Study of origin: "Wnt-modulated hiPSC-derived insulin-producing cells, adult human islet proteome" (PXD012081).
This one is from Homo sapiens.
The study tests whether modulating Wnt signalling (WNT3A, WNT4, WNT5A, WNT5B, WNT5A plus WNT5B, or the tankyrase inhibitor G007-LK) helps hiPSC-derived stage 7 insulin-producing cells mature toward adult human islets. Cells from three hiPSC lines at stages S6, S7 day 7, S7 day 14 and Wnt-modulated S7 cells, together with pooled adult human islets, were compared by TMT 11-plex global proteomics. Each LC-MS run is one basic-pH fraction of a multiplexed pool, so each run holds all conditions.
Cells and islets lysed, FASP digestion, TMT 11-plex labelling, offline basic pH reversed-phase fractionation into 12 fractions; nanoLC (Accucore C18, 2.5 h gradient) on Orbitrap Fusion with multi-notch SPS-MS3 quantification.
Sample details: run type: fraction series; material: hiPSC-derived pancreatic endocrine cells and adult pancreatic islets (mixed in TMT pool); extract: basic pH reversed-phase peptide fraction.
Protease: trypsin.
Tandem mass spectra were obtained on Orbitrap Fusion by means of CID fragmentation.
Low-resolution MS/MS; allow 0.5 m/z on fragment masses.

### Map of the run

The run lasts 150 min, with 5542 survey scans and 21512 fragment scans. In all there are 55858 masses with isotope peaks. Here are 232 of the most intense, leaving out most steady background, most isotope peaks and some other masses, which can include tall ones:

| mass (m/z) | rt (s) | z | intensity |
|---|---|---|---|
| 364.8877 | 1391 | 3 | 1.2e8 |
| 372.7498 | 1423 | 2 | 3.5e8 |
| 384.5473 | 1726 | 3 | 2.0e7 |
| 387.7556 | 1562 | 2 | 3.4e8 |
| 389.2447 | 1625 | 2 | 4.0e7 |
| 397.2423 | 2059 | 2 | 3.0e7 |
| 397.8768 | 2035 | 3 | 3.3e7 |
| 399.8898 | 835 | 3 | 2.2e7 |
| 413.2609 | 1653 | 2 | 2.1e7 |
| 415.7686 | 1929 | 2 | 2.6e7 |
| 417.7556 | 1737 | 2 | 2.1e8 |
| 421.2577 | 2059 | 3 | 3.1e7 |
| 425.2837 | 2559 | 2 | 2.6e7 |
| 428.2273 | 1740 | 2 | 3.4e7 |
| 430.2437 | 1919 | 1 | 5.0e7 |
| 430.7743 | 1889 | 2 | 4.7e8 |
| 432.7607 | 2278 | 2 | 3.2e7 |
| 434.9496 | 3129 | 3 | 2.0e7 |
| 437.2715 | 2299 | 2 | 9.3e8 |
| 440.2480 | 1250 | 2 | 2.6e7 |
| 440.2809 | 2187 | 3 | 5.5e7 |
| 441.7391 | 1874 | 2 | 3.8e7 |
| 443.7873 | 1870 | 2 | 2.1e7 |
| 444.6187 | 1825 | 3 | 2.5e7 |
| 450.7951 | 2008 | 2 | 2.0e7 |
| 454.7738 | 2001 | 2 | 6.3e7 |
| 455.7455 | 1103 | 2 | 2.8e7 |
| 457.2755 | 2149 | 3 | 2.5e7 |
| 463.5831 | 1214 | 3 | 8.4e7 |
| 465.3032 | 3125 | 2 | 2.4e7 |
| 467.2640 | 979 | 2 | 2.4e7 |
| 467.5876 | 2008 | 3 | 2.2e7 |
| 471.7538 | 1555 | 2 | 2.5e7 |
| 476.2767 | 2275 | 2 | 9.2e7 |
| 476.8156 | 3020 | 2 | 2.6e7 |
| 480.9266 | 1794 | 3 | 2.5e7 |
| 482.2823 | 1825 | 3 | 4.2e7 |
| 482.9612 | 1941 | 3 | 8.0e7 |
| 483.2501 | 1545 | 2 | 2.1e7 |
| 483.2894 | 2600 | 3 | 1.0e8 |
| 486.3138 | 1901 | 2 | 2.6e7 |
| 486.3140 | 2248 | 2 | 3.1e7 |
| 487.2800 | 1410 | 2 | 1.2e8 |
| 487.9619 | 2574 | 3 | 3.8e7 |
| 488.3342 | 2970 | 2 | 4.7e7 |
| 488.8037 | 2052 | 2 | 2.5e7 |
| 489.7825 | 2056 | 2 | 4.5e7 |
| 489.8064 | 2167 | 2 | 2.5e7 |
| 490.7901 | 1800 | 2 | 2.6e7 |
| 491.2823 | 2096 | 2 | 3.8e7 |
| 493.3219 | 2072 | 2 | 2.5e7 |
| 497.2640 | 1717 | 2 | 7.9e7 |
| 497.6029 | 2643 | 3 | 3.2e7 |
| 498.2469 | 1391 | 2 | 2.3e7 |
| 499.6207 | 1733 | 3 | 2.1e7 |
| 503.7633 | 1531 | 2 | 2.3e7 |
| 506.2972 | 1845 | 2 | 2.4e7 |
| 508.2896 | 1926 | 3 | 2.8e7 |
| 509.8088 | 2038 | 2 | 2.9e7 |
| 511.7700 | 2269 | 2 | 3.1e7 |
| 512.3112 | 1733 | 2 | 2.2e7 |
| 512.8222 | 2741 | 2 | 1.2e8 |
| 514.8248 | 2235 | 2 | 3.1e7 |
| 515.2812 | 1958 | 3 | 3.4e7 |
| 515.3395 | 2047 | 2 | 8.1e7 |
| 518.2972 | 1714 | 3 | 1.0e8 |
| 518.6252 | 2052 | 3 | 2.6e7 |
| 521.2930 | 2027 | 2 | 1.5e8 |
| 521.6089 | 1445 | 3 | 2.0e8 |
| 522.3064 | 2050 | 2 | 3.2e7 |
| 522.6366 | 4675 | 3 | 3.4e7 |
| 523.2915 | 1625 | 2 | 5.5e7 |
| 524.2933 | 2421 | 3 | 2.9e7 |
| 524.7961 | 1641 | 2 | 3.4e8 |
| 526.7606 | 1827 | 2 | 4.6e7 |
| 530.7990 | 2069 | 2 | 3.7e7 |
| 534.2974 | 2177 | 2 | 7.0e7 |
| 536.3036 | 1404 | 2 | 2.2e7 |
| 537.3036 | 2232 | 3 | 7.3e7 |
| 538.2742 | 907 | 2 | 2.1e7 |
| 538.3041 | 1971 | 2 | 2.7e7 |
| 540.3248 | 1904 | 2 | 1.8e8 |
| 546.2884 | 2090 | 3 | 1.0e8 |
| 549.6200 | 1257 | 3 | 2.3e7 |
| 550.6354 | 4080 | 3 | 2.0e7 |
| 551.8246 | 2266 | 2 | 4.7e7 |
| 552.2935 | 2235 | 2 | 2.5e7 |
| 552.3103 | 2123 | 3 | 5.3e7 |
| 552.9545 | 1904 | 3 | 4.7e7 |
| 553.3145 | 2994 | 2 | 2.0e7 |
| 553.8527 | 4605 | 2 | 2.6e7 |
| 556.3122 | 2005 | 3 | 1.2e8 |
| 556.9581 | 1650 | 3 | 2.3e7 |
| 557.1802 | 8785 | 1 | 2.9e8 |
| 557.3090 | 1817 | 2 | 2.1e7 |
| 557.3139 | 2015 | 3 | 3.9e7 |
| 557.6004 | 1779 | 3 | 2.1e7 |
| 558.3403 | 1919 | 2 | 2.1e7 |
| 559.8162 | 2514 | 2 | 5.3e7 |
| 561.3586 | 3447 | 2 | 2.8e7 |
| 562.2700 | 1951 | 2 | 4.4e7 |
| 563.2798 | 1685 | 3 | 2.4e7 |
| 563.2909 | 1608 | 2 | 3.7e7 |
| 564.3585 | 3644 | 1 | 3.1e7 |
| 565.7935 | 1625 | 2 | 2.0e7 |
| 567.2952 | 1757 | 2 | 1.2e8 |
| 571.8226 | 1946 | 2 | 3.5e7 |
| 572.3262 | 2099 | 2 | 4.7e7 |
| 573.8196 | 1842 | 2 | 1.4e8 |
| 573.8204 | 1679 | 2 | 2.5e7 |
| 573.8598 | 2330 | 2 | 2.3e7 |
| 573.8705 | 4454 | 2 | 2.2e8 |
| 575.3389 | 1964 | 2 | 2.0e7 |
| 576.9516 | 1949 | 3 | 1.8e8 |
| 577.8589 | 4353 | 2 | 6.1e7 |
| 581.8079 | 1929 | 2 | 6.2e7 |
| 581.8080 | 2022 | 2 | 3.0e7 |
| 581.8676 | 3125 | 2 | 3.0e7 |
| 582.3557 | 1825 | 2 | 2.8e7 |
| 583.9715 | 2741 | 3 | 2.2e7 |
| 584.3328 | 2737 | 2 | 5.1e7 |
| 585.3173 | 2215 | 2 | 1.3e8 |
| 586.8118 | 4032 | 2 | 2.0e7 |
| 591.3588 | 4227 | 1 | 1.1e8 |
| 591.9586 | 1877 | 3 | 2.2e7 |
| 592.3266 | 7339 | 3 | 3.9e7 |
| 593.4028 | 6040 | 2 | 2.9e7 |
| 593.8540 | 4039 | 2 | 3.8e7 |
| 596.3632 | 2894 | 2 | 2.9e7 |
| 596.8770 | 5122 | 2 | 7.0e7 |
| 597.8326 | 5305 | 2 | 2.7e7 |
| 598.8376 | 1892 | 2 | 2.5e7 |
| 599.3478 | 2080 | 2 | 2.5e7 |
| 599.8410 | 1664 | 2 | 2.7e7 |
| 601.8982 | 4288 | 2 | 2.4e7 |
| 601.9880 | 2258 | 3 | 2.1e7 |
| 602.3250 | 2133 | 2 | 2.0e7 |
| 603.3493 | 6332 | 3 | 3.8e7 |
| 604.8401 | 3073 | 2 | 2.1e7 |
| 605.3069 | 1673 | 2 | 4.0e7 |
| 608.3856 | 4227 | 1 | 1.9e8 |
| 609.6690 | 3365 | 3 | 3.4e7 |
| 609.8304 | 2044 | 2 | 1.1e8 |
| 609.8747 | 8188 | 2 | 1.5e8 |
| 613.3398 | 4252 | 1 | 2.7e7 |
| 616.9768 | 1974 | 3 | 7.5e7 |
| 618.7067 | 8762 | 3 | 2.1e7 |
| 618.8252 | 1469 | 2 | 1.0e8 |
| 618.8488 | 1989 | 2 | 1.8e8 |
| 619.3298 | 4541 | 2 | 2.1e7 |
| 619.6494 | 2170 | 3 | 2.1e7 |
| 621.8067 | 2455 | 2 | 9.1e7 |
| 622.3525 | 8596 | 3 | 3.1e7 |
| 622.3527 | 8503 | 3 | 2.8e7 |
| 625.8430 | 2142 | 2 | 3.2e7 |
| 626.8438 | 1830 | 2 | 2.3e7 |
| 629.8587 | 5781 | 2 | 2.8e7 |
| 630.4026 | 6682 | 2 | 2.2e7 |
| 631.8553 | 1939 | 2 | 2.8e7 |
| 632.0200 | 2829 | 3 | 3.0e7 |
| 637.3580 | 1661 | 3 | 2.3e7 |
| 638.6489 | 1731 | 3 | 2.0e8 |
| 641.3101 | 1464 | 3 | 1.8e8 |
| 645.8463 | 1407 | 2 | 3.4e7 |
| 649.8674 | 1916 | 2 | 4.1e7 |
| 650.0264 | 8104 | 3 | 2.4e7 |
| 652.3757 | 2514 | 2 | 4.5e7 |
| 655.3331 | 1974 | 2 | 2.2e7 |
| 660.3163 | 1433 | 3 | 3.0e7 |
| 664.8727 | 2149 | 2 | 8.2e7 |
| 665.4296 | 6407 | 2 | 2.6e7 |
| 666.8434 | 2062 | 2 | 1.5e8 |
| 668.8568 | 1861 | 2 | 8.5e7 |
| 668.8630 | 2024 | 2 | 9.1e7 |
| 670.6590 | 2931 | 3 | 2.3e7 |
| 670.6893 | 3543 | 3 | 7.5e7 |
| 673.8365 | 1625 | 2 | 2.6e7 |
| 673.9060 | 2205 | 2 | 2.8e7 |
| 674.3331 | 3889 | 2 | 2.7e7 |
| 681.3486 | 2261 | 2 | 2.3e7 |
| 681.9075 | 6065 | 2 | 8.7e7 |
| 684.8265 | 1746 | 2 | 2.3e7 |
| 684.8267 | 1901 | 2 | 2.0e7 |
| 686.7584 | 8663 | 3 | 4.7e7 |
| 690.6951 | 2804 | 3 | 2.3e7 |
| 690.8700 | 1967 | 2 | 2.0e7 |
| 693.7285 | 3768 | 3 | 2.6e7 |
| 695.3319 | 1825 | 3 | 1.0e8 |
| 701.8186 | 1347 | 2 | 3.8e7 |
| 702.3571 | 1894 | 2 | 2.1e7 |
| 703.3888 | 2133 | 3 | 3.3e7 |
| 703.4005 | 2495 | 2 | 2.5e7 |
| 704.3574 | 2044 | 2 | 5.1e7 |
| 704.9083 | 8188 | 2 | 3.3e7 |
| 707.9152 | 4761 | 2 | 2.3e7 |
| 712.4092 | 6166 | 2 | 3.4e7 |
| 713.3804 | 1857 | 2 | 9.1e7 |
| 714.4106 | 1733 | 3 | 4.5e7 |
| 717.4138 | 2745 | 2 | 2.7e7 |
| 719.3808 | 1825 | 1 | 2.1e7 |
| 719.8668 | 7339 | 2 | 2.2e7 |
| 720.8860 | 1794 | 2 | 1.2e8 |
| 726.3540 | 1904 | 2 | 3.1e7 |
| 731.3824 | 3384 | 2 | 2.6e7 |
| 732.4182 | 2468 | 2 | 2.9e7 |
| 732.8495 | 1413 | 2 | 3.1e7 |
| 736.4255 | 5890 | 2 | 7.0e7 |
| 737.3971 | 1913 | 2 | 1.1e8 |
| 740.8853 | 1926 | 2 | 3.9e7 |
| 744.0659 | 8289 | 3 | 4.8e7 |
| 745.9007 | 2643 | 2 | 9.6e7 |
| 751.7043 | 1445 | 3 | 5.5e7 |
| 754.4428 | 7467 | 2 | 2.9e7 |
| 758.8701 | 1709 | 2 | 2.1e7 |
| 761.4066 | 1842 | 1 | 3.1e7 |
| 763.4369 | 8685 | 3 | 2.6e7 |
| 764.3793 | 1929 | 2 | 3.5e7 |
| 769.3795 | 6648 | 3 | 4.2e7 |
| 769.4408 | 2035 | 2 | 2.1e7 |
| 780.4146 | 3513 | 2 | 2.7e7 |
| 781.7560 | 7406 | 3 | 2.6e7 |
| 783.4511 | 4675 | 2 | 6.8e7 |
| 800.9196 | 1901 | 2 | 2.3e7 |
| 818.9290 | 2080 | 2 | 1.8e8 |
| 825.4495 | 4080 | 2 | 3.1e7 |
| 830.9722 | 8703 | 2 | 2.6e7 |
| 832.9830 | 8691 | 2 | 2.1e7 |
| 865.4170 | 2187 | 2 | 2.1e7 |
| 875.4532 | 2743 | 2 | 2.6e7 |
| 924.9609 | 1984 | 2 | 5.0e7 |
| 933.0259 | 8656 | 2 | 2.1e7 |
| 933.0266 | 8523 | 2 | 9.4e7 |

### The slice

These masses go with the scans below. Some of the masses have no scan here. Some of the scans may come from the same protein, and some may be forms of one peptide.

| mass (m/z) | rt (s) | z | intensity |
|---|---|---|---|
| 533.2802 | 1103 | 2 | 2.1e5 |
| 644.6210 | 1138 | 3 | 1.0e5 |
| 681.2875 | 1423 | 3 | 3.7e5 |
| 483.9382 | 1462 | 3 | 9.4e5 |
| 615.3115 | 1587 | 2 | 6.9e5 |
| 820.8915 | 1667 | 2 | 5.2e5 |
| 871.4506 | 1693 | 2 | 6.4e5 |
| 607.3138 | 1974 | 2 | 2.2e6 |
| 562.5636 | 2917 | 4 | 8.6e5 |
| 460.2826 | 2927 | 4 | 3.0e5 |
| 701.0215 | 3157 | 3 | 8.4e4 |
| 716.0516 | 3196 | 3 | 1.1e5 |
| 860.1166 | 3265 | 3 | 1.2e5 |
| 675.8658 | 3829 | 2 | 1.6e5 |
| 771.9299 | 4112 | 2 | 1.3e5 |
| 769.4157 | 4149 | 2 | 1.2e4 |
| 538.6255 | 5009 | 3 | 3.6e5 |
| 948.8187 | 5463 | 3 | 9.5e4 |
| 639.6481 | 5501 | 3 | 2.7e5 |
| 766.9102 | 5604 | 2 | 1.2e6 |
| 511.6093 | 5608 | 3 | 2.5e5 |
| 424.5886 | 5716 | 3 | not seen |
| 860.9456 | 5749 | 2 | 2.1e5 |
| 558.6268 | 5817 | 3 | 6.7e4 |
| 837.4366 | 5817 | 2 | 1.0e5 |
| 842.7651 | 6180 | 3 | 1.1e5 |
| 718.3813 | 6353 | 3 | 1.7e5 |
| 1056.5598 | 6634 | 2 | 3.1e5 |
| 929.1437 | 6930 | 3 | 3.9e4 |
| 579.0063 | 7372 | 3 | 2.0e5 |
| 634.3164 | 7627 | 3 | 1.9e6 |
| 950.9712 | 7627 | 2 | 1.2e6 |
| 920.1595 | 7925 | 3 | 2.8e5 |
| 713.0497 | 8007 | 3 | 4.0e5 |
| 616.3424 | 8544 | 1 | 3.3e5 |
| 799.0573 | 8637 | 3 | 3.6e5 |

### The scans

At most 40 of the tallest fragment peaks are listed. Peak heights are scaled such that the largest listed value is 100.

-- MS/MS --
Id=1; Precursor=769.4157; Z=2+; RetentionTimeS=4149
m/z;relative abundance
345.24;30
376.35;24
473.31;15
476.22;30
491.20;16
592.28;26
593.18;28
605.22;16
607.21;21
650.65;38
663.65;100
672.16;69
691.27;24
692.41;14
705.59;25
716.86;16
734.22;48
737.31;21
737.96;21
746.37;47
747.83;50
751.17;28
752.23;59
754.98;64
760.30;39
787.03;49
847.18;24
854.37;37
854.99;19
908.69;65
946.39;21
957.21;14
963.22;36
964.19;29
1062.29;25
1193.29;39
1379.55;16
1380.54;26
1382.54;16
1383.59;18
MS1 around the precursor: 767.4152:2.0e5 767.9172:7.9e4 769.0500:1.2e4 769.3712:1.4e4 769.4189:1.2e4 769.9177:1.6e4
Peaks accounted for: 376.35 -> y1, 476.22 -> b2, 592.28 -> y3, 605.22 -> b3, 691.27 -> y4, 734.22 -> b4, 760.30 -> precursor-H2O²⁺, 847.18 -> b5, 946.39 -> b6, 1062.29 -> y7
Proposed sequence: [+229.1629]-MDEEIVSEK[+229.1629]
Conf.: 99%
From: Sodium/hydrogen exchanger 6 (SLC9A6, Q92581)

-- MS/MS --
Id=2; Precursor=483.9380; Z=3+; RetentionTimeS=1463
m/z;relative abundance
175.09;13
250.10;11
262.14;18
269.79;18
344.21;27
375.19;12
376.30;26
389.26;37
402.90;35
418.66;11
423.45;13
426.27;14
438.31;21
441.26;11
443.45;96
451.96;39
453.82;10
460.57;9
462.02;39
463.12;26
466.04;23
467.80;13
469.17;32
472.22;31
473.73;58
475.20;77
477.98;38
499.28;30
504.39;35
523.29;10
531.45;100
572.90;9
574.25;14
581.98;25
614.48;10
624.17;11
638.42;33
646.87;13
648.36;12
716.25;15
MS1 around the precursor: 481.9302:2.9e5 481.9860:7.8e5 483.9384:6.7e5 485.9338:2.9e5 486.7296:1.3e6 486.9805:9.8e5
Peaks accounted for: 175.09 -> y1, 389.26 -> y3, 426.27 -> b2-NH3, 443.45 -> b2, 473.73 -> b7²⁺, 477.98 -> precursor-H2O³⁺, 504.39 -> y4 or y9²⁺, 531.45 -> b8²⁺, 572.90 -> b9-H2O²⁺, 581.98 -> b9²⁺, 638.42 -> b10²⁺, 716.25 -> y6
Proposed sequence: [+229.1629]-GRPPPPDDTLR
Conf.: 99%
From: Pleckstrin homology domain-containing family H member 3 (PLEKHH3, Q7Z736)

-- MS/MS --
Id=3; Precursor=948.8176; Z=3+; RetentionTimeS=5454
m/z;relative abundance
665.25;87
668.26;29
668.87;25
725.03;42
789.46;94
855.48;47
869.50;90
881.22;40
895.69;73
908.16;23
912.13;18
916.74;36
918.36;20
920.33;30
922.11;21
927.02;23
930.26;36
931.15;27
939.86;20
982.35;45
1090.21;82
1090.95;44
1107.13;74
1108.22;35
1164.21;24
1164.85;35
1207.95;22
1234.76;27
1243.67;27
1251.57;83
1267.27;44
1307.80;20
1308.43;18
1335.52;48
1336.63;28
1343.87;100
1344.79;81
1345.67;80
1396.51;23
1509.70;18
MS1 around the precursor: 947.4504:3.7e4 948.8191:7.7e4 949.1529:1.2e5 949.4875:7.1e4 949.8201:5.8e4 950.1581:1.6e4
Peaks accounted for: 665.25 -> y3, 668.26 -> b8²⁺, 725.03 -> b9²⁺, 789.46 -> b10²⁺, 869.50 -> b11²⁺, 881.22 -> y5, 918.36 -> b12²⁺, 982.35 -> b13²⁺, 1090.21 -> b15²⁺, 1107.13 -> y7, 1108.22 -> y7 13C, 1164.85 -> y15²⁺, 1207.95 -> y16²⁺, 1234.76 -> b17²⁺, 1251.57 -> y17²⁺, 1267.27 -> y8, 1335.52 -> b8, 1336.63 -> b8 13C, 1396.51 -> y9, 1509.70 -> y10
Proposed sequence: [+229.1629]-LSSPSNYK[+229.1629]LEC[+57.0215]PETDC[+57.0215]EK[+229.1629]
Conf.: 99%
From: Interferon-induced protein with tetratricopeptide repeats 5 (IFIT5, Q13325)

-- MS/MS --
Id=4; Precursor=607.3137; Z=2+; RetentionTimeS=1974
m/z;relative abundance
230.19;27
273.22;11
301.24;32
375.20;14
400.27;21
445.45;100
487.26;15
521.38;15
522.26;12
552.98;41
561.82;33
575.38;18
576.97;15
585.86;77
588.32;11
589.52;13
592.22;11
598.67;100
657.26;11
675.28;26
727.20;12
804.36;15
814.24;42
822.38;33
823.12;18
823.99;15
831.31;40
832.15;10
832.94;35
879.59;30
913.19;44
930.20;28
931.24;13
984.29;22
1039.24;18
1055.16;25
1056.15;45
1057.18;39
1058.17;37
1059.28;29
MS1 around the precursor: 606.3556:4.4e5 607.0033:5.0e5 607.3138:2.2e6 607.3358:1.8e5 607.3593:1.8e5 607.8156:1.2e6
Peaks accounted for: 273.22 -> a1, 301.24 -> b1, 375.20 -> y3-NH3, 400.27 -> b2, 487.26 -> b3, 588.32 -> b4, 598.67 -> precursor-H2O²⁺, 657.26 -> b5-H2O, 675.28 -> b5, 727.20 -> y6, 804.36 -> b6-H2O, 814.24 -> y7, 822.38 -> b6, 879.59 -> b7, 913.19 -> y8, 1039.24 -> b8
Proposed sequence: [+229.1629]-AVSTSFGC[+57.0215]R
Conf.: 99%
From: Disco-interacting protein 2 homolog C (DIP2C, Q9Y2E4)

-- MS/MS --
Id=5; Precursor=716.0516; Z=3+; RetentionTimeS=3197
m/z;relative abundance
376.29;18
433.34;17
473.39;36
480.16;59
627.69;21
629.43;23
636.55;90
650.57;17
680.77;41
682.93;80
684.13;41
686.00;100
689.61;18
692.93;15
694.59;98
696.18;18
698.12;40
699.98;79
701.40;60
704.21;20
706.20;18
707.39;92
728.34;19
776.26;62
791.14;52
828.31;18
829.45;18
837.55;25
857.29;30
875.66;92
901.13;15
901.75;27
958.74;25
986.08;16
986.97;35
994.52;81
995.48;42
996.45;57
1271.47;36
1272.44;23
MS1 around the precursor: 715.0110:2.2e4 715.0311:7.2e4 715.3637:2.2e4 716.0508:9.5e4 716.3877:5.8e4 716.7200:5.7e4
Peaks accounted for: 376.29 -> y1, 473.39 -> y2, 627.69 -> y9-H2O²⁺, 629.43 -> y3, 636.55 -> y9²⁺, 686.00 -> y10²⁺, 776.26 -> b6, 837.55 -> b14²⁺, 875.66 -> b7, 901.75 -> y15²⁺, 958.74 -> y6
Proposed sequence: [+229.1629]-DGSASEVPSELSERPK[+229.1629]
Conf.: 99%
From: Small integral membrane protein 26 (SMIM26, A0A096LP01)

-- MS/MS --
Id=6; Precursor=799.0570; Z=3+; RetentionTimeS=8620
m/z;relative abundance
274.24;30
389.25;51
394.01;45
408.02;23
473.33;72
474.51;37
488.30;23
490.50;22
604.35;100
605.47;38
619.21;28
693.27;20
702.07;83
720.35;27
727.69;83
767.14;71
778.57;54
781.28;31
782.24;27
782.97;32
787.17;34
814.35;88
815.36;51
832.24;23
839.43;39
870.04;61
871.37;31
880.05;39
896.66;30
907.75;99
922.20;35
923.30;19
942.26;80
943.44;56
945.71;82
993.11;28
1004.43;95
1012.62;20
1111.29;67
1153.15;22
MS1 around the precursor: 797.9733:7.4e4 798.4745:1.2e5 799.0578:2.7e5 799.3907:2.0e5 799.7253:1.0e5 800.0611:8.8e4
Peaks accounted for: 274.24 -> y2, 389.25 -> y3, 488.30 -> y4, 604.35 -> b3, 605.47 -> b3 13C, 619.21 -> y5, 693.27 -> b10-H2O²⁺ or b10-NH3²⁺, 702.07 -> b10²⁺, 720.35 -> y6, 727.69 -> y13²⁺, 814.35 -> b5, 815.36 -> b5 13C, 880.05 -> b14-H2O²⁺, 896.66 -> y16²⁺, 922.20 -> y8, 923.30 -> y8 13C, 942.26 -> b6, 943.44 -> b6 13C, 993.11 -> y9, 1004.43 -> b16²⁺, 1111.29 -> b18²⁺, 1153.15 -> y10
Proposed sequence: [+229.1629]-FINPIQN[+0.9840]GQC[+57.0215]ADSTMVDVR
Conf.: 65%
Other contenders: [+229.1629]-FINPIQ[+0.9840]NGQC[+57.0215]ADSTMVDVR - 10%; [+229.1629]-FIN[+0.9840]PIQNGQC[+57.0215]ADSTMVDVR - 5%; [+229.1629]-FINPIQNGQ[+0.9840]C[+57.0215]ADSTMVDVR - 5%
From: Transcriptional regulator ATRX (ATRX, P46100)

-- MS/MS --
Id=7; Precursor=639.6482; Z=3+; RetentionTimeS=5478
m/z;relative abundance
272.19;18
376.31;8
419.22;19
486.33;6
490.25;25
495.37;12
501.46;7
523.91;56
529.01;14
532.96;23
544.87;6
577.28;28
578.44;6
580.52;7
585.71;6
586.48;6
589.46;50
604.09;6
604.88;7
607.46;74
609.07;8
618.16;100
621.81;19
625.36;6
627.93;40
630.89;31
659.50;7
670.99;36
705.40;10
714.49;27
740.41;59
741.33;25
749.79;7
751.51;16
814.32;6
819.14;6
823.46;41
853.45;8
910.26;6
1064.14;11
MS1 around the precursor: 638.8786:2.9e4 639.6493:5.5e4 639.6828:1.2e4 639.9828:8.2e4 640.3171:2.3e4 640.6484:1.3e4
Peaks accounted for: 272.19 -> y2, 419.22 -> y3, 490.25 -> y4, 495.37 -> b7-H2O²⁺, 523.91 -> b8-H2O²⁺, 532.96 -> b8²⁺, 577.28 -> y5, 578.44 -> y5 13C, 580.52 -> b9-H2O²⁺, 589.46 -> b9²⁺, 670.99 -> b10²⁺, 705.40 -> b11-H2O²⁺, 714.49 -> b11²⁺, 740.41 -> y6, 741.33 -> y6 13C, 749.79 -> b12²⁺, 814.32 -> b13-H2O²⁺, 823.46 -> b13²⁺, 853.45 -> y7
Proposed sequence: [+229.1629]-TPDFESTGLYSAM[+15.9949]PR
Conf.: 99%
From: Glycine amidinotransferase, mitochondrial (GATM, P50440)

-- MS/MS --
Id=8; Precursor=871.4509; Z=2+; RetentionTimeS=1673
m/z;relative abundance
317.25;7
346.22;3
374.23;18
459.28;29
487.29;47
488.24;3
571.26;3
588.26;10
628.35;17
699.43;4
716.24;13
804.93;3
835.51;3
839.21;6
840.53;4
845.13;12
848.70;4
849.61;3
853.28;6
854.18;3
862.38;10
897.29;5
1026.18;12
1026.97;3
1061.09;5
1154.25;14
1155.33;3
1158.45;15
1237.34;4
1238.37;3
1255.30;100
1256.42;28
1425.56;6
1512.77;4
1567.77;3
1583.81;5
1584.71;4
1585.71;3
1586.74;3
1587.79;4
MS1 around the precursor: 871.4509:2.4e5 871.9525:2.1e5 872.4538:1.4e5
Peaks accounted for: 317.25 -> b1, 346.22 -> a2, 374.23 -> b2, 459.28 -> a3, 487.29 -> b3, 488.24 -> b3 13C, 588.26 -> y5, 628.35 -> y11²⁺, 716.24 -> y6, 845.13 -> y7, 862.38 -> precursor-H2O²⁺, 897.29 -> b7, 1026.18 -> b8, 1154.25 -> b9, 1155.33 -> b9 13C, 1158.45 -> y10, 1237.34 -> y11-H2O, 1255.30 -> y11, 1256.42 -> y11 13C, 1425.56 -> y13, 1567.77 -> b13
Proposed sequence: [+229.1629]-SGLPPSEEQPTSQR
Conf.: 99%
From: Endoplasmic reticulum transmembrane helix translocase (ATP13A1, Q9HD20)

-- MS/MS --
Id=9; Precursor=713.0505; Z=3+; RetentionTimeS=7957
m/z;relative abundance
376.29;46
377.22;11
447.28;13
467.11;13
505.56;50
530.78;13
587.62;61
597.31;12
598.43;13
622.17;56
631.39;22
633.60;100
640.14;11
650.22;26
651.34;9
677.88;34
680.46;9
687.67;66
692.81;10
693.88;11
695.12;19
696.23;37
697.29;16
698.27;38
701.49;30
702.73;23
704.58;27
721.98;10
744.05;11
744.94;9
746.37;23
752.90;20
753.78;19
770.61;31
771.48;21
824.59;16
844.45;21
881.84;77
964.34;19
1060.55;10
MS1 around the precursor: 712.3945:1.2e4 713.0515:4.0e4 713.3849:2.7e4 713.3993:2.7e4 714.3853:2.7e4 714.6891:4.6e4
Peaks accounted for: 376.29 -> y1, 377.22 -> y1 13C, 467.11 -> b7²⁺, 505.56 -> y2, 587.62 -> b9²⁺, 633.60 -> y3, 650.22 -> b4, 651.34 -> b4 13C, 696.23 -> b11²⁺ or y10²⁺, 746.37 -> y4, 752.90 -> b12²⁺, 881.84 -> b14²⁺, 964.34 -> y6, 1060.55 -> b8
Proposed sequence: [+229.1629]-EGSFPQGQLSMLQEK[+229.1629]
Conf.: 99%
From: Alpha-mannosidase 2 (MAN2A1, Q16706)

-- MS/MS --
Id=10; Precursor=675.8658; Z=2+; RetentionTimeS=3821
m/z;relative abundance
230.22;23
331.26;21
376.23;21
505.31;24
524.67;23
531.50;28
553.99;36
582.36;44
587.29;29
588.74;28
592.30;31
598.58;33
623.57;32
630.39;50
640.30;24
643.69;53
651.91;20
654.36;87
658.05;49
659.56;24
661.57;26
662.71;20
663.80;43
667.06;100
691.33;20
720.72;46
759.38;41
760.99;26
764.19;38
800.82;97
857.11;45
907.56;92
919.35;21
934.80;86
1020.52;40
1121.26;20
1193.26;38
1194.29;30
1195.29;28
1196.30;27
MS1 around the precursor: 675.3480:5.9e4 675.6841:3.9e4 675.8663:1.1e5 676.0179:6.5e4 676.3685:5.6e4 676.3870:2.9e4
Peaks accounted for: 331.26 -> b1, 531.50 -> b3, 592.30 -> y5, 630.39 -> b4, 667.06 -> precursor-H2O²⁺, 759.38 -> b5, 907.56 -> y8, 919.35 -> b6, 1020.52 -> y9
Proposed sequence: [+229.1629]-TLSVEC[+57.0215]LGSR
Conf.: 99%
From: Docking protein 4 (DOK4, Q8TEW6)

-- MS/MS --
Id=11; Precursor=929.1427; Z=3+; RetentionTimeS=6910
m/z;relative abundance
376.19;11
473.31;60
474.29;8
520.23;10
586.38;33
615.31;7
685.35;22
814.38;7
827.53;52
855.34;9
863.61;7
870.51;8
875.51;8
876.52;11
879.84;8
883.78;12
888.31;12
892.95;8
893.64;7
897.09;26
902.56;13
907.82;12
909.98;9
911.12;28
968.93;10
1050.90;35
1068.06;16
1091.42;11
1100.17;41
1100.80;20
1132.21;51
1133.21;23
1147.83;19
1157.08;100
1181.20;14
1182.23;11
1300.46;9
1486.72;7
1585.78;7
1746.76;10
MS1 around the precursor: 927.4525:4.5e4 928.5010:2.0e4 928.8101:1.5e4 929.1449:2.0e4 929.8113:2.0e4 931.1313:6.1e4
Peaks accounted for: 376.19 -> y1, 473.31 -> y2, 474.29 -> y2 13C, 520.23 -> y8²⁺, 586.38 -> y3, 615.31 -> b11²⁺, 685.35 -> y4, 814.38 -> b7-NH3, 827.53 -> y14²⁺, 883.78 -> y15²⁺, 968.93 -> y17-H2O²⁺, 1050.90 -> b20²⁺, 1091.42 -> b21-H2O²⁺, 1100.17 -> b21²⁺, 1132.21 -> b10, 1133.21 -> b10 13C, 1147.83 -> b22-H2O²⁺ or y21-NH3²⁺, 1157.08 -> b22²⁺, 1300.46 -> b12, 1746.76 -> b16
Proposed sequence: [+229.1629]-ASSSDGPTSLPASDEDPEGAVLPK[+229.1629]
Conf.: 90%
From: DNA-binding protein RFX2 (RFX2, P48378)

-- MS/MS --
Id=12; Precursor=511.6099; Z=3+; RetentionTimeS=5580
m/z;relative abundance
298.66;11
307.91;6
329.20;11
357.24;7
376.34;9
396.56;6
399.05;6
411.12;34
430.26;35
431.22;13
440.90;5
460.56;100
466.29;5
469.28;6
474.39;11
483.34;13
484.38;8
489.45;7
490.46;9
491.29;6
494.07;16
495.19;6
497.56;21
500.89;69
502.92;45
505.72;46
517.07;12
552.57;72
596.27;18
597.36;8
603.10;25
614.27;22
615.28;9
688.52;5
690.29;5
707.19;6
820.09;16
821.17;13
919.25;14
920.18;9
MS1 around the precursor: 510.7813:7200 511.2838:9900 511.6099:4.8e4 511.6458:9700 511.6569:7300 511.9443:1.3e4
Peaks accounted for: 298.66 -> y6-H2O²⁺, 307.91 -> y6²⁺, 329.20 -> y3, 357.24 -> y7²⁺, 430.26 -> y4, 431.22 -> y4 13C, 460.56 -> b6²⁺, 469.28 -> y9-H2O²⁺, 500.89 -> y5, 505.72 -> precursor-H2O³⁺, 517.07 -> b7²⁺, 552.57 -> b8²⁺, 596.27 -> y6-H2O, 597.36 -> y6-H2O 13C, 603.10 -> b9²⁺, 614.27 -> y6, 615.28 -> y6 13C, 707.19 -> b4, 820.09 -> b5, 919.25 -> b6, 920.18 -> b6 13C
Proposed sequence: [+229.1629]-MGC[+57.0215]EIVIATPGR
Conf.: 99%
From: Probable ATP-dependent RNA helicase DDX23 (DDX23, Q9BUQ8)

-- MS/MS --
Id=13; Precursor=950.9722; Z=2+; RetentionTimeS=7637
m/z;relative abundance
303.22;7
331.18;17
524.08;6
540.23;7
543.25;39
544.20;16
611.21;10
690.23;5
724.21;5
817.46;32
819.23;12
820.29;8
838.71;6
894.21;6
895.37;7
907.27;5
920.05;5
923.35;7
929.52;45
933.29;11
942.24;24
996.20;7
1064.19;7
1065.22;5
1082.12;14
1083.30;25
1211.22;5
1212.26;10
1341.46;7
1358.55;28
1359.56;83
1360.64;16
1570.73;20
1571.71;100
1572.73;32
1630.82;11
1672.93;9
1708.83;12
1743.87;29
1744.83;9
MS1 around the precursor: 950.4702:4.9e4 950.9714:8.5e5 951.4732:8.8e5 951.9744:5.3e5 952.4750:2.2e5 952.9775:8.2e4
Peaks accounted for: 303.22 -> a1, 331.18 -> b1, 543.25 -> b3, 690.23 -> b4, 724.21 -> y6, 819.23 -> b5, 894.21 -> y8, 942.24 -> precursor-H2O²⁺, 1341.46 -> y12-NH3, 1358.55 -> y12, 1570.73 -> y14, 1708.83 -> b14-H2O
Proposed sequence: [+229.1629]-TPDFESTGLYSAMPR
Conf.: 99%
From: Glycine amidinotransferase, mitochondrial (GATM, P50440)

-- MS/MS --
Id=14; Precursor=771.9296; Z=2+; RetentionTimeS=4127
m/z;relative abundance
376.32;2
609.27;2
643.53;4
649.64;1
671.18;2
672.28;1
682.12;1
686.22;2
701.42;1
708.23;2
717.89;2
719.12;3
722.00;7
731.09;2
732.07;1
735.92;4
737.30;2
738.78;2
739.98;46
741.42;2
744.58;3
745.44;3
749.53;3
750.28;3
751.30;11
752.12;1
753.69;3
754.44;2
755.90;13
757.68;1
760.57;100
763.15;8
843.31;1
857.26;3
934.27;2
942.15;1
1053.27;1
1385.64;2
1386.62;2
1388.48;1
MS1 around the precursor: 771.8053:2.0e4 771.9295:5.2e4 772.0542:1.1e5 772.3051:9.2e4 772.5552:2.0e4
Peaks accounted for: 643.53 -> a4, 763.15 -> precursor-H2O²⁺, 857.26 -> b6
Proposed sequence: [+229.1629]-VQLTGEPVPM[+15.9949]AR
Conf.: 90%
From: Poliovirus receptor (PVR, P15151)

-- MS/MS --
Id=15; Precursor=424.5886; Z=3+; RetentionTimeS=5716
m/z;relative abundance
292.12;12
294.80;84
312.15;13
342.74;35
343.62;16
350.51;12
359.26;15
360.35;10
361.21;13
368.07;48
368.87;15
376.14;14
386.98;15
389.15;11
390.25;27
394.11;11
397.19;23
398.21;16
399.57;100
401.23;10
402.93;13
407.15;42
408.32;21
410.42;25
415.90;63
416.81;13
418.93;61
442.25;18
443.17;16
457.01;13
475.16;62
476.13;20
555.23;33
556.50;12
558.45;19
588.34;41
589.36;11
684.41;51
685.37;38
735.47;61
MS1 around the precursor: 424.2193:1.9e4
Peaks accounted for: 294.80 -> y5²⁺, 342.74 -> b4²⁺, 359.26 -> y6²⁺, 390.25 -> b5-H2O²⁺, 399.57 -> b5²⁺, 415.90 -> y7²⁺, 418.93 -> precursor-H2O³⁺, 442.25 -> b2, 457.01 -> b6²⁺, 475.16 -> y4, 476.13 -> y4 13C, 555.23 -> b3, 588.34 -> y5, 589.36 -> y5 13C, 684.41 -> b4
Proposed sequence: [+229.1629]-VILEIDNAR
Conf.: 99%
From: Keratin, type I cytoskeletal 13 (KRT13, P13646) (or a close relative), a common contaminant

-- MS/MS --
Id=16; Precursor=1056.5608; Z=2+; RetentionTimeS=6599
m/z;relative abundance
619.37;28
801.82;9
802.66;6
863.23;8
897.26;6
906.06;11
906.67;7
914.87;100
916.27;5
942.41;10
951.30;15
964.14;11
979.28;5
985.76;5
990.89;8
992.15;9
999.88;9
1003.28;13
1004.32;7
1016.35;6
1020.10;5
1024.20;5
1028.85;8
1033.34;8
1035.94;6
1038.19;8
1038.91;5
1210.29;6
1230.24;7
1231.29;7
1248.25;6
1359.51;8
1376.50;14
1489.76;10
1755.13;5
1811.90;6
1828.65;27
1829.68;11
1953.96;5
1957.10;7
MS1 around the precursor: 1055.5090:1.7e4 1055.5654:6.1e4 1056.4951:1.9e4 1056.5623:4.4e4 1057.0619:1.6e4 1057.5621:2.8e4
Peaks accounted for: 619.37 -> y3, 801.82 -> y11²⁺, 863.23 -> y5, 906.06 -> y13-H2O²⁺, 914.87 -> y13²⁺, 964.14 -> y14²⁺ or a9, 990.89 -> y15-H2O²⁺, 992.15 -> y6 or b9, 999.88 -> y15²⁺, 1230.24 -> y8-H2O, 1248.25 -> y8, 1359.51 -> y9-NH3, 1376.50 -> y9, 1489.76 -> y10, 1811.90 -> y13-NH3, 1828.65 -> y13, 1829.68 -> y13 13C
Proposed sequence: [+42.0106]-AAVPELLQQQEEDRSK[+229.1629]
Conf.: 99%
From: Sorting nexin-5 (SNX5, Q9Y5X3)

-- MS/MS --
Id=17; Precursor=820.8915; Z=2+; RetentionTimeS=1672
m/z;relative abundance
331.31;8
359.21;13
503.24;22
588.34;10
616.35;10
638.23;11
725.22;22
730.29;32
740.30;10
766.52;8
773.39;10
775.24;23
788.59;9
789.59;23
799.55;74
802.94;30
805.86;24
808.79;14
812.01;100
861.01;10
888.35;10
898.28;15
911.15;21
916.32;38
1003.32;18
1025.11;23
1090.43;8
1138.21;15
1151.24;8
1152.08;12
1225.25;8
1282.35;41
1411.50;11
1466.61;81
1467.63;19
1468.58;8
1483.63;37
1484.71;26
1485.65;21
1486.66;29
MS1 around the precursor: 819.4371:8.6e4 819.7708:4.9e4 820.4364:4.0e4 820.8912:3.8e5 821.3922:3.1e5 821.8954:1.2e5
Peaks accounted for: 359.21 -> b1, 503.24 -> b3, 588.34 -> a4, 616.35 -> b4, 638.23 -> y5, 725.22 -> y6, 730.29 -> b5, 812.01 -> precursor-H2O²⁺, 888.35 -> a7, 898.28 -> b7-H2O, 911.15 -> y8, 916.32 -> b7, 1003.32 -> b8, 1025.11 -> y9, 1090.43 -> b9, 1138.21 -> y10, 1225.25 -> y11, 1282.35 -> y12, 1466.61 -> b12, 1467.63 -> b12 13C
Proposed sequence: [+229.1629]-EGSLNSVSSC[+57.0215]TDR
Conf.: 99%
From: LIM/homeobox protein Lhx5 (LHX5, Q9H2C1)

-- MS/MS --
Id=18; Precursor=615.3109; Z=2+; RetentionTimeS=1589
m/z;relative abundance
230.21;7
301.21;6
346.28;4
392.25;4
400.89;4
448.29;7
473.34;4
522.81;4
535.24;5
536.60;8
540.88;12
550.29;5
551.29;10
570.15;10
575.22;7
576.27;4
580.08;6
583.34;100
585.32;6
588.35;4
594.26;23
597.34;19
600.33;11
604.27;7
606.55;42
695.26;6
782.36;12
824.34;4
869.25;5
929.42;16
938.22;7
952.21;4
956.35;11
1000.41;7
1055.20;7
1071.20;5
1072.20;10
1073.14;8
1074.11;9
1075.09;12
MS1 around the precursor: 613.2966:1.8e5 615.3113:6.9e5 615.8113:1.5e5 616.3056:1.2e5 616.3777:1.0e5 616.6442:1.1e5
Peaks accounted for: 301.21 -> b1, 606.55 -> precursor-H2O²⁺, 782.36 -> y7 or b5, 869.25 -> b6, 929.42 -> y8, 956.35 -> b7
Proposed sequence: [+229.1629]-AFSC[+57.0215]SSSVR
Conf.: 99%
From: Zinc finger protein 709 (ZNF709, Q8N972)

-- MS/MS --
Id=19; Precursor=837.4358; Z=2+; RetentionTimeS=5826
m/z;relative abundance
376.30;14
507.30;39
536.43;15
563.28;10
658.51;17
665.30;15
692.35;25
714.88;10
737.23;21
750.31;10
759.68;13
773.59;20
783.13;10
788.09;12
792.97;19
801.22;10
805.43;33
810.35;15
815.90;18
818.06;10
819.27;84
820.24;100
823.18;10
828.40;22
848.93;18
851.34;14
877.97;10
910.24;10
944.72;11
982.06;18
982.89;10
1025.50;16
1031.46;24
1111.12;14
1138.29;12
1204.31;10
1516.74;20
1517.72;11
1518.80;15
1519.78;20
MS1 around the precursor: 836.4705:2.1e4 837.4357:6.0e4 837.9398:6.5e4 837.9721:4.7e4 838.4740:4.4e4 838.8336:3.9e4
Peaks accounted for: 376.30 -> y1, 536.43 -> y2, 563.28 -> b3, 665.30 -> y3, 692.35 -> b4, 805.43 -> b5-H2O, 823.18 -> b5, 828.40 -> precursor-H2O²⁺, 851.34 -> y5, 910.24 -> b6, 1138.29 -> b8
Proposed sequence: [+229.1629]-GYLEMSVEC[+57.0215]K[+229.1629]
Conf.: 99%
From: Remodeling and spacing factor 1 (RSF1, Q96T23)

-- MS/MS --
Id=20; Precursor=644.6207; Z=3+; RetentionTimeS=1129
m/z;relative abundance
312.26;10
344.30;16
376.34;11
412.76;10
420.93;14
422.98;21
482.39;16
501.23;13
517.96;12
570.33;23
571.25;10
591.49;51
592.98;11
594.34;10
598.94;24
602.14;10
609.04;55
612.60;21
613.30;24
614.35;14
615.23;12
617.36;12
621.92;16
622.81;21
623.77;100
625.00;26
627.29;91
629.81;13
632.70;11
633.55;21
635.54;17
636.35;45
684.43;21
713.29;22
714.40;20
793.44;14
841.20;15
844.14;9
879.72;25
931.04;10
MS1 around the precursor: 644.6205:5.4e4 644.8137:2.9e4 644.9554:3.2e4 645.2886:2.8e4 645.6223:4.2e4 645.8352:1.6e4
Peaks accounted for: 312.26 -> y2, 344.30 -> b1, 482.39 -> y4, 501.23 -> y8²⁺, 570.33 -> b3, 571.25 -> b3 13C, 684.43 -> b4, 713.29 -> y6, 879.72 -> b13²⁺
Proposed sequence: [+229.1629]-NPENC[+57.0215]SC[+57.0215]QAC[+57.0215]GLHR
Conf.: 99%
From: Coiled-coil domain-containing protein 82 (CCDC82, Q8N4S0)

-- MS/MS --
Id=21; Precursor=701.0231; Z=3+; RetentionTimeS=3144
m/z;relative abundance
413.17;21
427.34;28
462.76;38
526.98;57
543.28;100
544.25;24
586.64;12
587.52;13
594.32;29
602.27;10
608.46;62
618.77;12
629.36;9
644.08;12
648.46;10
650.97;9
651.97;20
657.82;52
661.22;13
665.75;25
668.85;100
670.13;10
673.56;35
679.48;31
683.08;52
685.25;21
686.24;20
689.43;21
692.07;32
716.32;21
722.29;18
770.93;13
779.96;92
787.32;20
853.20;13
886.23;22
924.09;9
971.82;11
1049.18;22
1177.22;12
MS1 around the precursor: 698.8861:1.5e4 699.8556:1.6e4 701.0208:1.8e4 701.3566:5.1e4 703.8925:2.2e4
Peaks accounted for: 427.34 -> b6²⁺, 462.76 -> b7²⁺ or y12³⁺, 526.98 -> b8²⁺, 543.28 -> y5, 544.25 -> y5 13C, 608.46 -> b9²⁺, 629.36 -> b4, 657.82 -> b10²⁺, 716.32 -> b5, 722.29 -> b11²⁺, 770.93 -> b12-H2O²⁺, 779.96 -> b12²⁺, 787.32 -> y7
Proposed sequence: [+229.1629]-VEGNSHAQYVEDPITGR
Conf.: 99%
From: Tumor protein 63 (TP63, Q9H3D4)

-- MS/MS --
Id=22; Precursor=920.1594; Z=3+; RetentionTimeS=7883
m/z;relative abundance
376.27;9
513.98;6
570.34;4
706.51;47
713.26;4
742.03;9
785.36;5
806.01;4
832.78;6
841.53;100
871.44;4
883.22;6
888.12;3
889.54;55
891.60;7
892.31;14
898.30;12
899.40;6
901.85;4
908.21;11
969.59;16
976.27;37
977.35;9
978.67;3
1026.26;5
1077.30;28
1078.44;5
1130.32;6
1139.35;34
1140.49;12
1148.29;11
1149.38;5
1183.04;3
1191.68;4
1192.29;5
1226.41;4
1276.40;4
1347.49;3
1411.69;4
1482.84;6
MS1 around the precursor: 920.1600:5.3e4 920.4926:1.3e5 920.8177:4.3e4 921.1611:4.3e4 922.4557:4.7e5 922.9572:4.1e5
Peaks accounted for: 376.27 -> y1, 706.51 -> b12²⁺, 742.03 -> b13²⁺, 785.36 -> b5, 806.01 -> b14²⁺, 841.53 -> b15²⁺, 889.54 -> y6, 892.31 -> b16²⁺, 898.30 -> b6, 899.40 -> b6 13C, 969.59 -> b7, 976.27 -> y7, 977.35 -> y7 13C, 1026.26 -> b8, 1077.30 -> y8, 1078.44 -> y8 13C, 1130.32 -> y9-H2O, 1139.35 -> b9, 1140.49 -> b9 13C, 1148.29 -> y9, 1149.38 -> y9 13C, 1183.04 -> b22-H2O²⁺, 1226.41 -> b10, 1276.40 -> y10, 1347.49 -> y11, 1411.69 -> b12, 1482.84 -> b13
Proposed sequence: [+229.1629]-QVQEAIAGISNAAQATSPTDEAK[+229.1629]
Conf.: 99%
From: Catenin alpha-2 (CTNNA2, P26232)

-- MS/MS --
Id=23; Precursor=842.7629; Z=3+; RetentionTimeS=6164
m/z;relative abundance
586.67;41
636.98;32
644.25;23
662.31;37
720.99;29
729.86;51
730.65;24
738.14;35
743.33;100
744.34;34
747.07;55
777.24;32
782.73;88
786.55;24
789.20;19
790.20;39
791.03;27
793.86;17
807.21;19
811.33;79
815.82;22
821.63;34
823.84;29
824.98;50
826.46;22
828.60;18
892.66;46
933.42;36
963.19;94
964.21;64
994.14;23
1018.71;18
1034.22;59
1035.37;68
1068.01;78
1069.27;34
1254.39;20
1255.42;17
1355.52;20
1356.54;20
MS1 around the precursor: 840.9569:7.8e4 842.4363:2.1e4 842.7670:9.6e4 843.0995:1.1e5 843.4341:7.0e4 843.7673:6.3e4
Peaks accounted for: 586.67 -> y11²⁺, 636.98 -> y12²⁺, 644.25 -> b4 or y6-H2O, 662.31 -> y6, 729.86 -> y14²⁺, 743.33 -> b5, 744.34 -> b5 13C, 747.07 -> b12²⁺, 777.24 -> y7, 782.73 -> b13²⁺, 811.33 -> b14²⁺, 892.66 -> y17²⁺, 963.19 -> y9, 964.21 -> y9 13C, 1034.22 -> y10, 1068.01 -> b19²⁺, 1254.39 -> b10, 1255.42 -> b10 13C, 1355.52 -> b11, 1356.54 -> b11 13C
Proposed sequence: [+229.1629]-QQSAVPLDGETHAGEDVAVFAR
Conf.: 99%
From: Alkaline phosphatase, germ cell type (ALPG, P10696)

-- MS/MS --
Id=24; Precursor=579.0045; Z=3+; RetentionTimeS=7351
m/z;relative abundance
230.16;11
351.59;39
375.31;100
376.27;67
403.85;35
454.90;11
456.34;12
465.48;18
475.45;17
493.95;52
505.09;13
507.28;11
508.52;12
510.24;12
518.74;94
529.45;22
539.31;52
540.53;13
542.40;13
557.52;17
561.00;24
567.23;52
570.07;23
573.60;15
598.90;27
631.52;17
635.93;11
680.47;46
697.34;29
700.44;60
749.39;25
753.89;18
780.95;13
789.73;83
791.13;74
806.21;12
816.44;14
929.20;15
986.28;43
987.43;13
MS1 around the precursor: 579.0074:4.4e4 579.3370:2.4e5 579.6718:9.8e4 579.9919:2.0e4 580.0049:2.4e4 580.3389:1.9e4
Peaks accounted for: 375.31 -> y4²⁺, 403.85 -> y5²⁺, 456.34 -> b6-H2O²⁺, 465.48 -> b6²⁺, 493.95 -> b7²⁺, 539.31 -> y2, 542.40 -> b8²⁺, 598.90 -> b9²⁺, 680.47 -> b10²⁺, 749.39 -> y4, 816.44 -> b5, 986.28 -> b7, 987.43 -> b7 13C
Proposed sequence: [+229.1629]-QSLEELGPIYK[+229.1629]
Conf.: 95%
From: GTP-binding protein Di-Ras1 (DIRAS1, O95057)

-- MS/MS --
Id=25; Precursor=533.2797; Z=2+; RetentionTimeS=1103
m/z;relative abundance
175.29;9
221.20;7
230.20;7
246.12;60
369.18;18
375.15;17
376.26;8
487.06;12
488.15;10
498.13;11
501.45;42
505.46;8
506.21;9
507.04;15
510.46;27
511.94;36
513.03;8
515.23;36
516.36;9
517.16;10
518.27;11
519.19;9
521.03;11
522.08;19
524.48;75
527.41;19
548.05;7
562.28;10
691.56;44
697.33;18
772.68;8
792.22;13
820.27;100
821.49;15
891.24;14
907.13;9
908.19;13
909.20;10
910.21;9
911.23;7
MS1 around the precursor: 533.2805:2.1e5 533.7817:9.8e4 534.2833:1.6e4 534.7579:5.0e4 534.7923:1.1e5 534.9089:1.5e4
Peaks accounted for: 175.29 -> y1, 246.12 -> y2, 375.15 -> y3, 524.48 -> precursor-H2O²⁺, 562.28 -> b3, 691.56 -> b4, 820.27 -> b5, 891.24 -> b6
Proposed sequence: [+229.1629]-GQFEEAR
Conf.: 85%
Other contenders: another sequence or form - 15%
From: Probable inactive tRNA-specific adenosine deaminase-like protein 3 (ADAT3, Q96EY9)

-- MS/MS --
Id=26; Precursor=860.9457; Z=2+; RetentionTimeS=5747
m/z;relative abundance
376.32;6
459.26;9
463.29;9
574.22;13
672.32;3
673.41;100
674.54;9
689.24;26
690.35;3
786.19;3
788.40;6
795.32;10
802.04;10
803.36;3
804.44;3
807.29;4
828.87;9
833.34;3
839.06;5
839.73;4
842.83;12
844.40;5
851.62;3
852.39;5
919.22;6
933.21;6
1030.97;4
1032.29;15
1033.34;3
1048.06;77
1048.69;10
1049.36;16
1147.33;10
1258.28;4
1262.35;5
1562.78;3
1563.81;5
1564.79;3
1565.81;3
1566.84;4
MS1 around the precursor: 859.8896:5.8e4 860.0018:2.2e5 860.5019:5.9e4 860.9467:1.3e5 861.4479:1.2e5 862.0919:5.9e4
Peaks accounted for: 376.32 -> y1, 459.26 -> b2, 463.29 -> y2, 574.22 -> b3, 672.32 -> b4-NH3, 673.41 -> y4, 674.54 -> y4 13C, 689.24 -> b4, 690.35 -> b4 13C, 788.40 -> y5, 802.04 -> b5, 933.21 -> b6, 1032.29 -> y7, 1033.34 -> y7 13C, 1048.06 -> b7, 1147.33 -> y8
Proposed sequence: [+229.1629]-NDDDIMDPISK[+229.1629]
Conf.: 99%
From: Serine/threonine-protein phosphatase 4 regulatory subunit 3A (PPP4R3A, Q6IN85)

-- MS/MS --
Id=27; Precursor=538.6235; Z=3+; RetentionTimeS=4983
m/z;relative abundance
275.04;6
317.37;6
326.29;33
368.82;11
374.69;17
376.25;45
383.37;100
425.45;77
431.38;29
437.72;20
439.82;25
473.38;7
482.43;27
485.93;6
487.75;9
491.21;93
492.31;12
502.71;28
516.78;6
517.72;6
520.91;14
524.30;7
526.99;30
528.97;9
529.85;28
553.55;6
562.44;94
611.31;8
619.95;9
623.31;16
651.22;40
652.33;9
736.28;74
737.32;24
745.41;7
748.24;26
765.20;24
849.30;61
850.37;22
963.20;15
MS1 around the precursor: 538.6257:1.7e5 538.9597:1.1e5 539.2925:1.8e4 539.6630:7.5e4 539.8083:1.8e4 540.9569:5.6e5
Peaks accounted for: 326.29 -> y3²⁺, 368.82 -> b4²⁺, 376.25 -> y1, 383.37 -> y4²⁺, 425.45 -> b5²⁺, 439.82 -> y5²⁺, 482.43 -> b6²⁺, 491.21 -> y2, 492.31 -> y2 13C, 562.44 -> b7²⁺, 619.95 -> b8²⁺, 623.31 -> b3, 651.22 -> y3, 652.33 -> y3 13C, 736.28 -> b4, 737.32 -> b4 13C, 748.24 -> y4-NH3, 765.20 -> y4, 849.30 -> b5, 850.37 -> b5 13C
Proposed sequence: [+229.1629]-TYELLNC[+57.0215]DK[+229.1629]
Conf.: 99%
From: Ribosomal RNA small subunit methyltransferase NEP1 (EMG1, Q92979)

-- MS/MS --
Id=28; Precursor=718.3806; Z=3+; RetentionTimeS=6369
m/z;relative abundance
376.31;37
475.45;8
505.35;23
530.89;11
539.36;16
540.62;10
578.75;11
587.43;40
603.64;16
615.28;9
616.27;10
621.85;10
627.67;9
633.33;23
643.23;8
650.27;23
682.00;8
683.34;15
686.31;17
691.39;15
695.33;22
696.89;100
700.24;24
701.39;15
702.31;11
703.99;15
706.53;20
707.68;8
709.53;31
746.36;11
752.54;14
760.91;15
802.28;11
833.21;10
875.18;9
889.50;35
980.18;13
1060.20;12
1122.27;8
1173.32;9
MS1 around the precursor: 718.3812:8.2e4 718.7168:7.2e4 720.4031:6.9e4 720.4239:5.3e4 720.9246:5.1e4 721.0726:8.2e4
Relative to scan 9, the neutral mass is about 15.99 Da heavier. Shared peaks include scan 9's b4, b9²⁺, y1, y2, y3 and y4. Shifted by that mass, divided by the ion's charge: that scan's b12²⁺ to 760.91, b14²⁺ to 889.50.
Peaks accounted for: 376.31 -> y1, 475.45 -> a3, 505.35 -> y2, 530.89 -> b8²⁺, 587.43 -> b9²⁺, 615.28 -> y3-H2O, 616.27 -> y3-NH3, 621.85 -> b10-H2O²⁺, 633.33 -> y3, 650.27 -> b4, 703.99 -> y10²⁺, 746.36 -> y4, 752.54 -> y11²⁺, 760.91 -> b12²⁺, 889.50 -> b14²⁺
Proposed sequence: [+229.1629]-EGSFPQGQLSM[+15.9949]LQEK[+229.1629]
Conf.: 99%
From: Alpha-mannosidase 2 (MAN2A1, Q16706)

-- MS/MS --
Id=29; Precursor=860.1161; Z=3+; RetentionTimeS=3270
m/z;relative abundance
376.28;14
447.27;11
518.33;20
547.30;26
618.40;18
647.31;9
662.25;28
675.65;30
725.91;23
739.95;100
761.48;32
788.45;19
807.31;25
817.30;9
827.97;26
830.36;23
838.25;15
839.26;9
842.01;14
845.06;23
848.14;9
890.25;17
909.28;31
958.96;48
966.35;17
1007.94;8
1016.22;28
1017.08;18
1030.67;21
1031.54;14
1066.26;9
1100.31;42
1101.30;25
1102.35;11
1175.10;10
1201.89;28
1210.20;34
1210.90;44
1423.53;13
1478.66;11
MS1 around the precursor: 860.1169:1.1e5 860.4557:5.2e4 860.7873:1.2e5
Peaks accounted for: 376.28 -> y1, 447.27 -> y2, 518.33 -> y3, 547.30 -> b3, 618.40 -> b7²⁺, 647.31 -> y4, 662.25 -> b4, 675.65 -> b8²⁺, 739.95 -> b9²⁺, 761.48 -> y5, 788.45 -> b10²⁺, 845.06 -> b11²⁺, 890.25 -> y6, 909.28 -> b12²⁺, 958.96 -> y13²⁺, 966.35 -> b13²⁺, 1100.31 -> y8, 1101.30 -> y8 13C, 1478.66 -> b9
Proposed sequence: [+229.1629]-AMDDK[+229.1629]SENEPIENEAAK[+229.1629]
Conf.: 99%
From: Succinate--CoA ligase [GDP-forming] subunit beta, mitochondrial (SUCLG2, Q96I99)

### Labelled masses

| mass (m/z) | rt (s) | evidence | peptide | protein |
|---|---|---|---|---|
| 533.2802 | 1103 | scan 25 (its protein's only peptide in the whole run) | [+229.1629]-GQFEEAR | ADAT3 (rests on one peptide) |
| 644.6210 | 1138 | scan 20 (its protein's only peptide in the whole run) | [+229.1629]-NPENC[+57.0215]SC[+57.0215]QAC[+57.0215]GLHR | CCDC82 (rests on one peptide) |
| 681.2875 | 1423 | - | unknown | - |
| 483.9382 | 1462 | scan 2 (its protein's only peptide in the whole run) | [+229.1629]-GRPPPPDDTLR | PLEKHH3 (rests on one peptide) |
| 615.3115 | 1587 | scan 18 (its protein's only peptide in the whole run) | [+229.1629]-AFSC[+57.0215]SSSVR | ZNF709 (rests on one peptide) |
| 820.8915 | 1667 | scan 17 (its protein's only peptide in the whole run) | [+229.1629]-EGSLNSVSSC[+57.0215]TDR | LHX5 (rests on one peptide) |
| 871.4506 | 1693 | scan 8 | [+229.1629]-SGLPPSEEQPTSQR | ATP13A1 |
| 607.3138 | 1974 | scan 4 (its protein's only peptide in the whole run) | [+229.1629]-AVSTSFGC[+57.0215]R | DIP2C (rests on one peptide) |
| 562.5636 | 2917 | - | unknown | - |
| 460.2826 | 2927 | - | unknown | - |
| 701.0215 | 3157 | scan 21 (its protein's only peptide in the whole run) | [+229.1629]-VEGNSHAQYVEDPITGR | TP63 (rests on one peptide) |
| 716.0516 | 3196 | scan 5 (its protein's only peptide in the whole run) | [+229.1629]-DGSASEVPSELSERPK[+229.1629] | SMIM26 (rests on one peptide) |
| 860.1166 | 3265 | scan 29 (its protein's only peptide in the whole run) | [+229.1629]-AMDDK[+229.1629]SENEPIENEAAK[+229.1629] | SUCLG2 (rests on one peptide) |
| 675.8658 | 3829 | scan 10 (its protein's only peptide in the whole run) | [+229.1629]-TLSVEC[+57.0215]LGSR | DOK4 (rests on one peptide) |
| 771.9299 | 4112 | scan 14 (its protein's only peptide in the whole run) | [+229.1629]-VQLTGEPVPM[+15.9949]AR | PVR (rests on one peptide) |
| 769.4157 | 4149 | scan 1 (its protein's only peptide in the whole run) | [+229.1629]-MDEEIVSEK[+229.1629] | SLC9A6 (rests on one peptide) |
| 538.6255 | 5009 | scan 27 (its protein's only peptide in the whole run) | [+229.1629]-TYELLNC[+57.0215]DK[+229.1629] | EMG1 (rests on one peptide) |
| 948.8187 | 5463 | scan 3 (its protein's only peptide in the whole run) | [+229.1629]-LSSPSNYK[+229.1629]LEC[+57.0215]PETDC[+57.0215]EK[+229.1629] | IFIT5 (rests on one peptide) |
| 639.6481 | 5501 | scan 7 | [+229.1629]-TPDFESTGLYSAM[+15.9949]PR | GATM |
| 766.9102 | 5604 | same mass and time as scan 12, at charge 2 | [+229.1629]-MGC[+57.0215]EIVIATPGR | DDX23 |
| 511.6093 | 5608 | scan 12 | [+229.1629]-MGC[+57.0215]EIVIATPGR | DDX23 |
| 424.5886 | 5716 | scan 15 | [+229.1629]-VILEIDNAR | KRT13 (or a close relative), a contaminant |
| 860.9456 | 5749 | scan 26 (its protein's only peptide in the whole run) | [+229.1629]-NDDDIMDPISK[+229.1629] | PPP4R3A (rests on one peptide) |
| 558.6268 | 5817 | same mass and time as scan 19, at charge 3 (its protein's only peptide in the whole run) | [+229.1629]-GYLEMSVEC[+57.0215]K[+229.1629] | RSF1 (rests on one peptide) |
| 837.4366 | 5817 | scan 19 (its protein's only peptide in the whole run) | [+229.1629]-GYLEMSVEC[+57.0215]K[+229.1629] | RSF1 (rests on one peptide) |
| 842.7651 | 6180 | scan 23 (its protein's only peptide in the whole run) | [+229.1629]-QQSAVPLDGETHAGEDVAVFAR | ALPG (rests on one peptide) |
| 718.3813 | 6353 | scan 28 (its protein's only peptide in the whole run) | [+229.1629]-EGSFPQGQLSM[+15.9949]LQEK[+229.1629] | MAN2A1 (rests on one peptide) |
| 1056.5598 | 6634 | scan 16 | [+42.0106]-AAVPELLQQQEEDRSK[+229.1629] | SNX5 |
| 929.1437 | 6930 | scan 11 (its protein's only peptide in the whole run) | [+229.1629]-ASSSDGPTSLPASDEDPEGAVLPK[+229.1629] | RFX2 (rests on one peptide) |
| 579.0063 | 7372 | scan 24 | [+229.1629]-QSLEELGPIYK[+229.1629] | DIRAS1 |
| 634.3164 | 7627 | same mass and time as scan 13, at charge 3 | [+229.1629]-TPDFESTGLYSAMPR | GATM |
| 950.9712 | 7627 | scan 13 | [+229.1629]-TPDFESTGLYSAMPR | GATM |
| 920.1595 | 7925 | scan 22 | [+229.1629]-QVQEAIAGISNAAQATSPTDEAK[+229.1629] | CTNNA2 |
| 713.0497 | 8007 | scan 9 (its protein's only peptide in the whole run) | [+229.1629]-EGSFPQGQLSMLQEK[+229.1629] | MAN2A1 (rests on one peptide) |
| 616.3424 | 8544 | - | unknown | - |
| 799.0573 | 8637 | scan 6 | [+229.1629]-FINPIQN[+0.9840]GQC[+57.0215]ADSTMVDVR (site uncertain) | ATRX |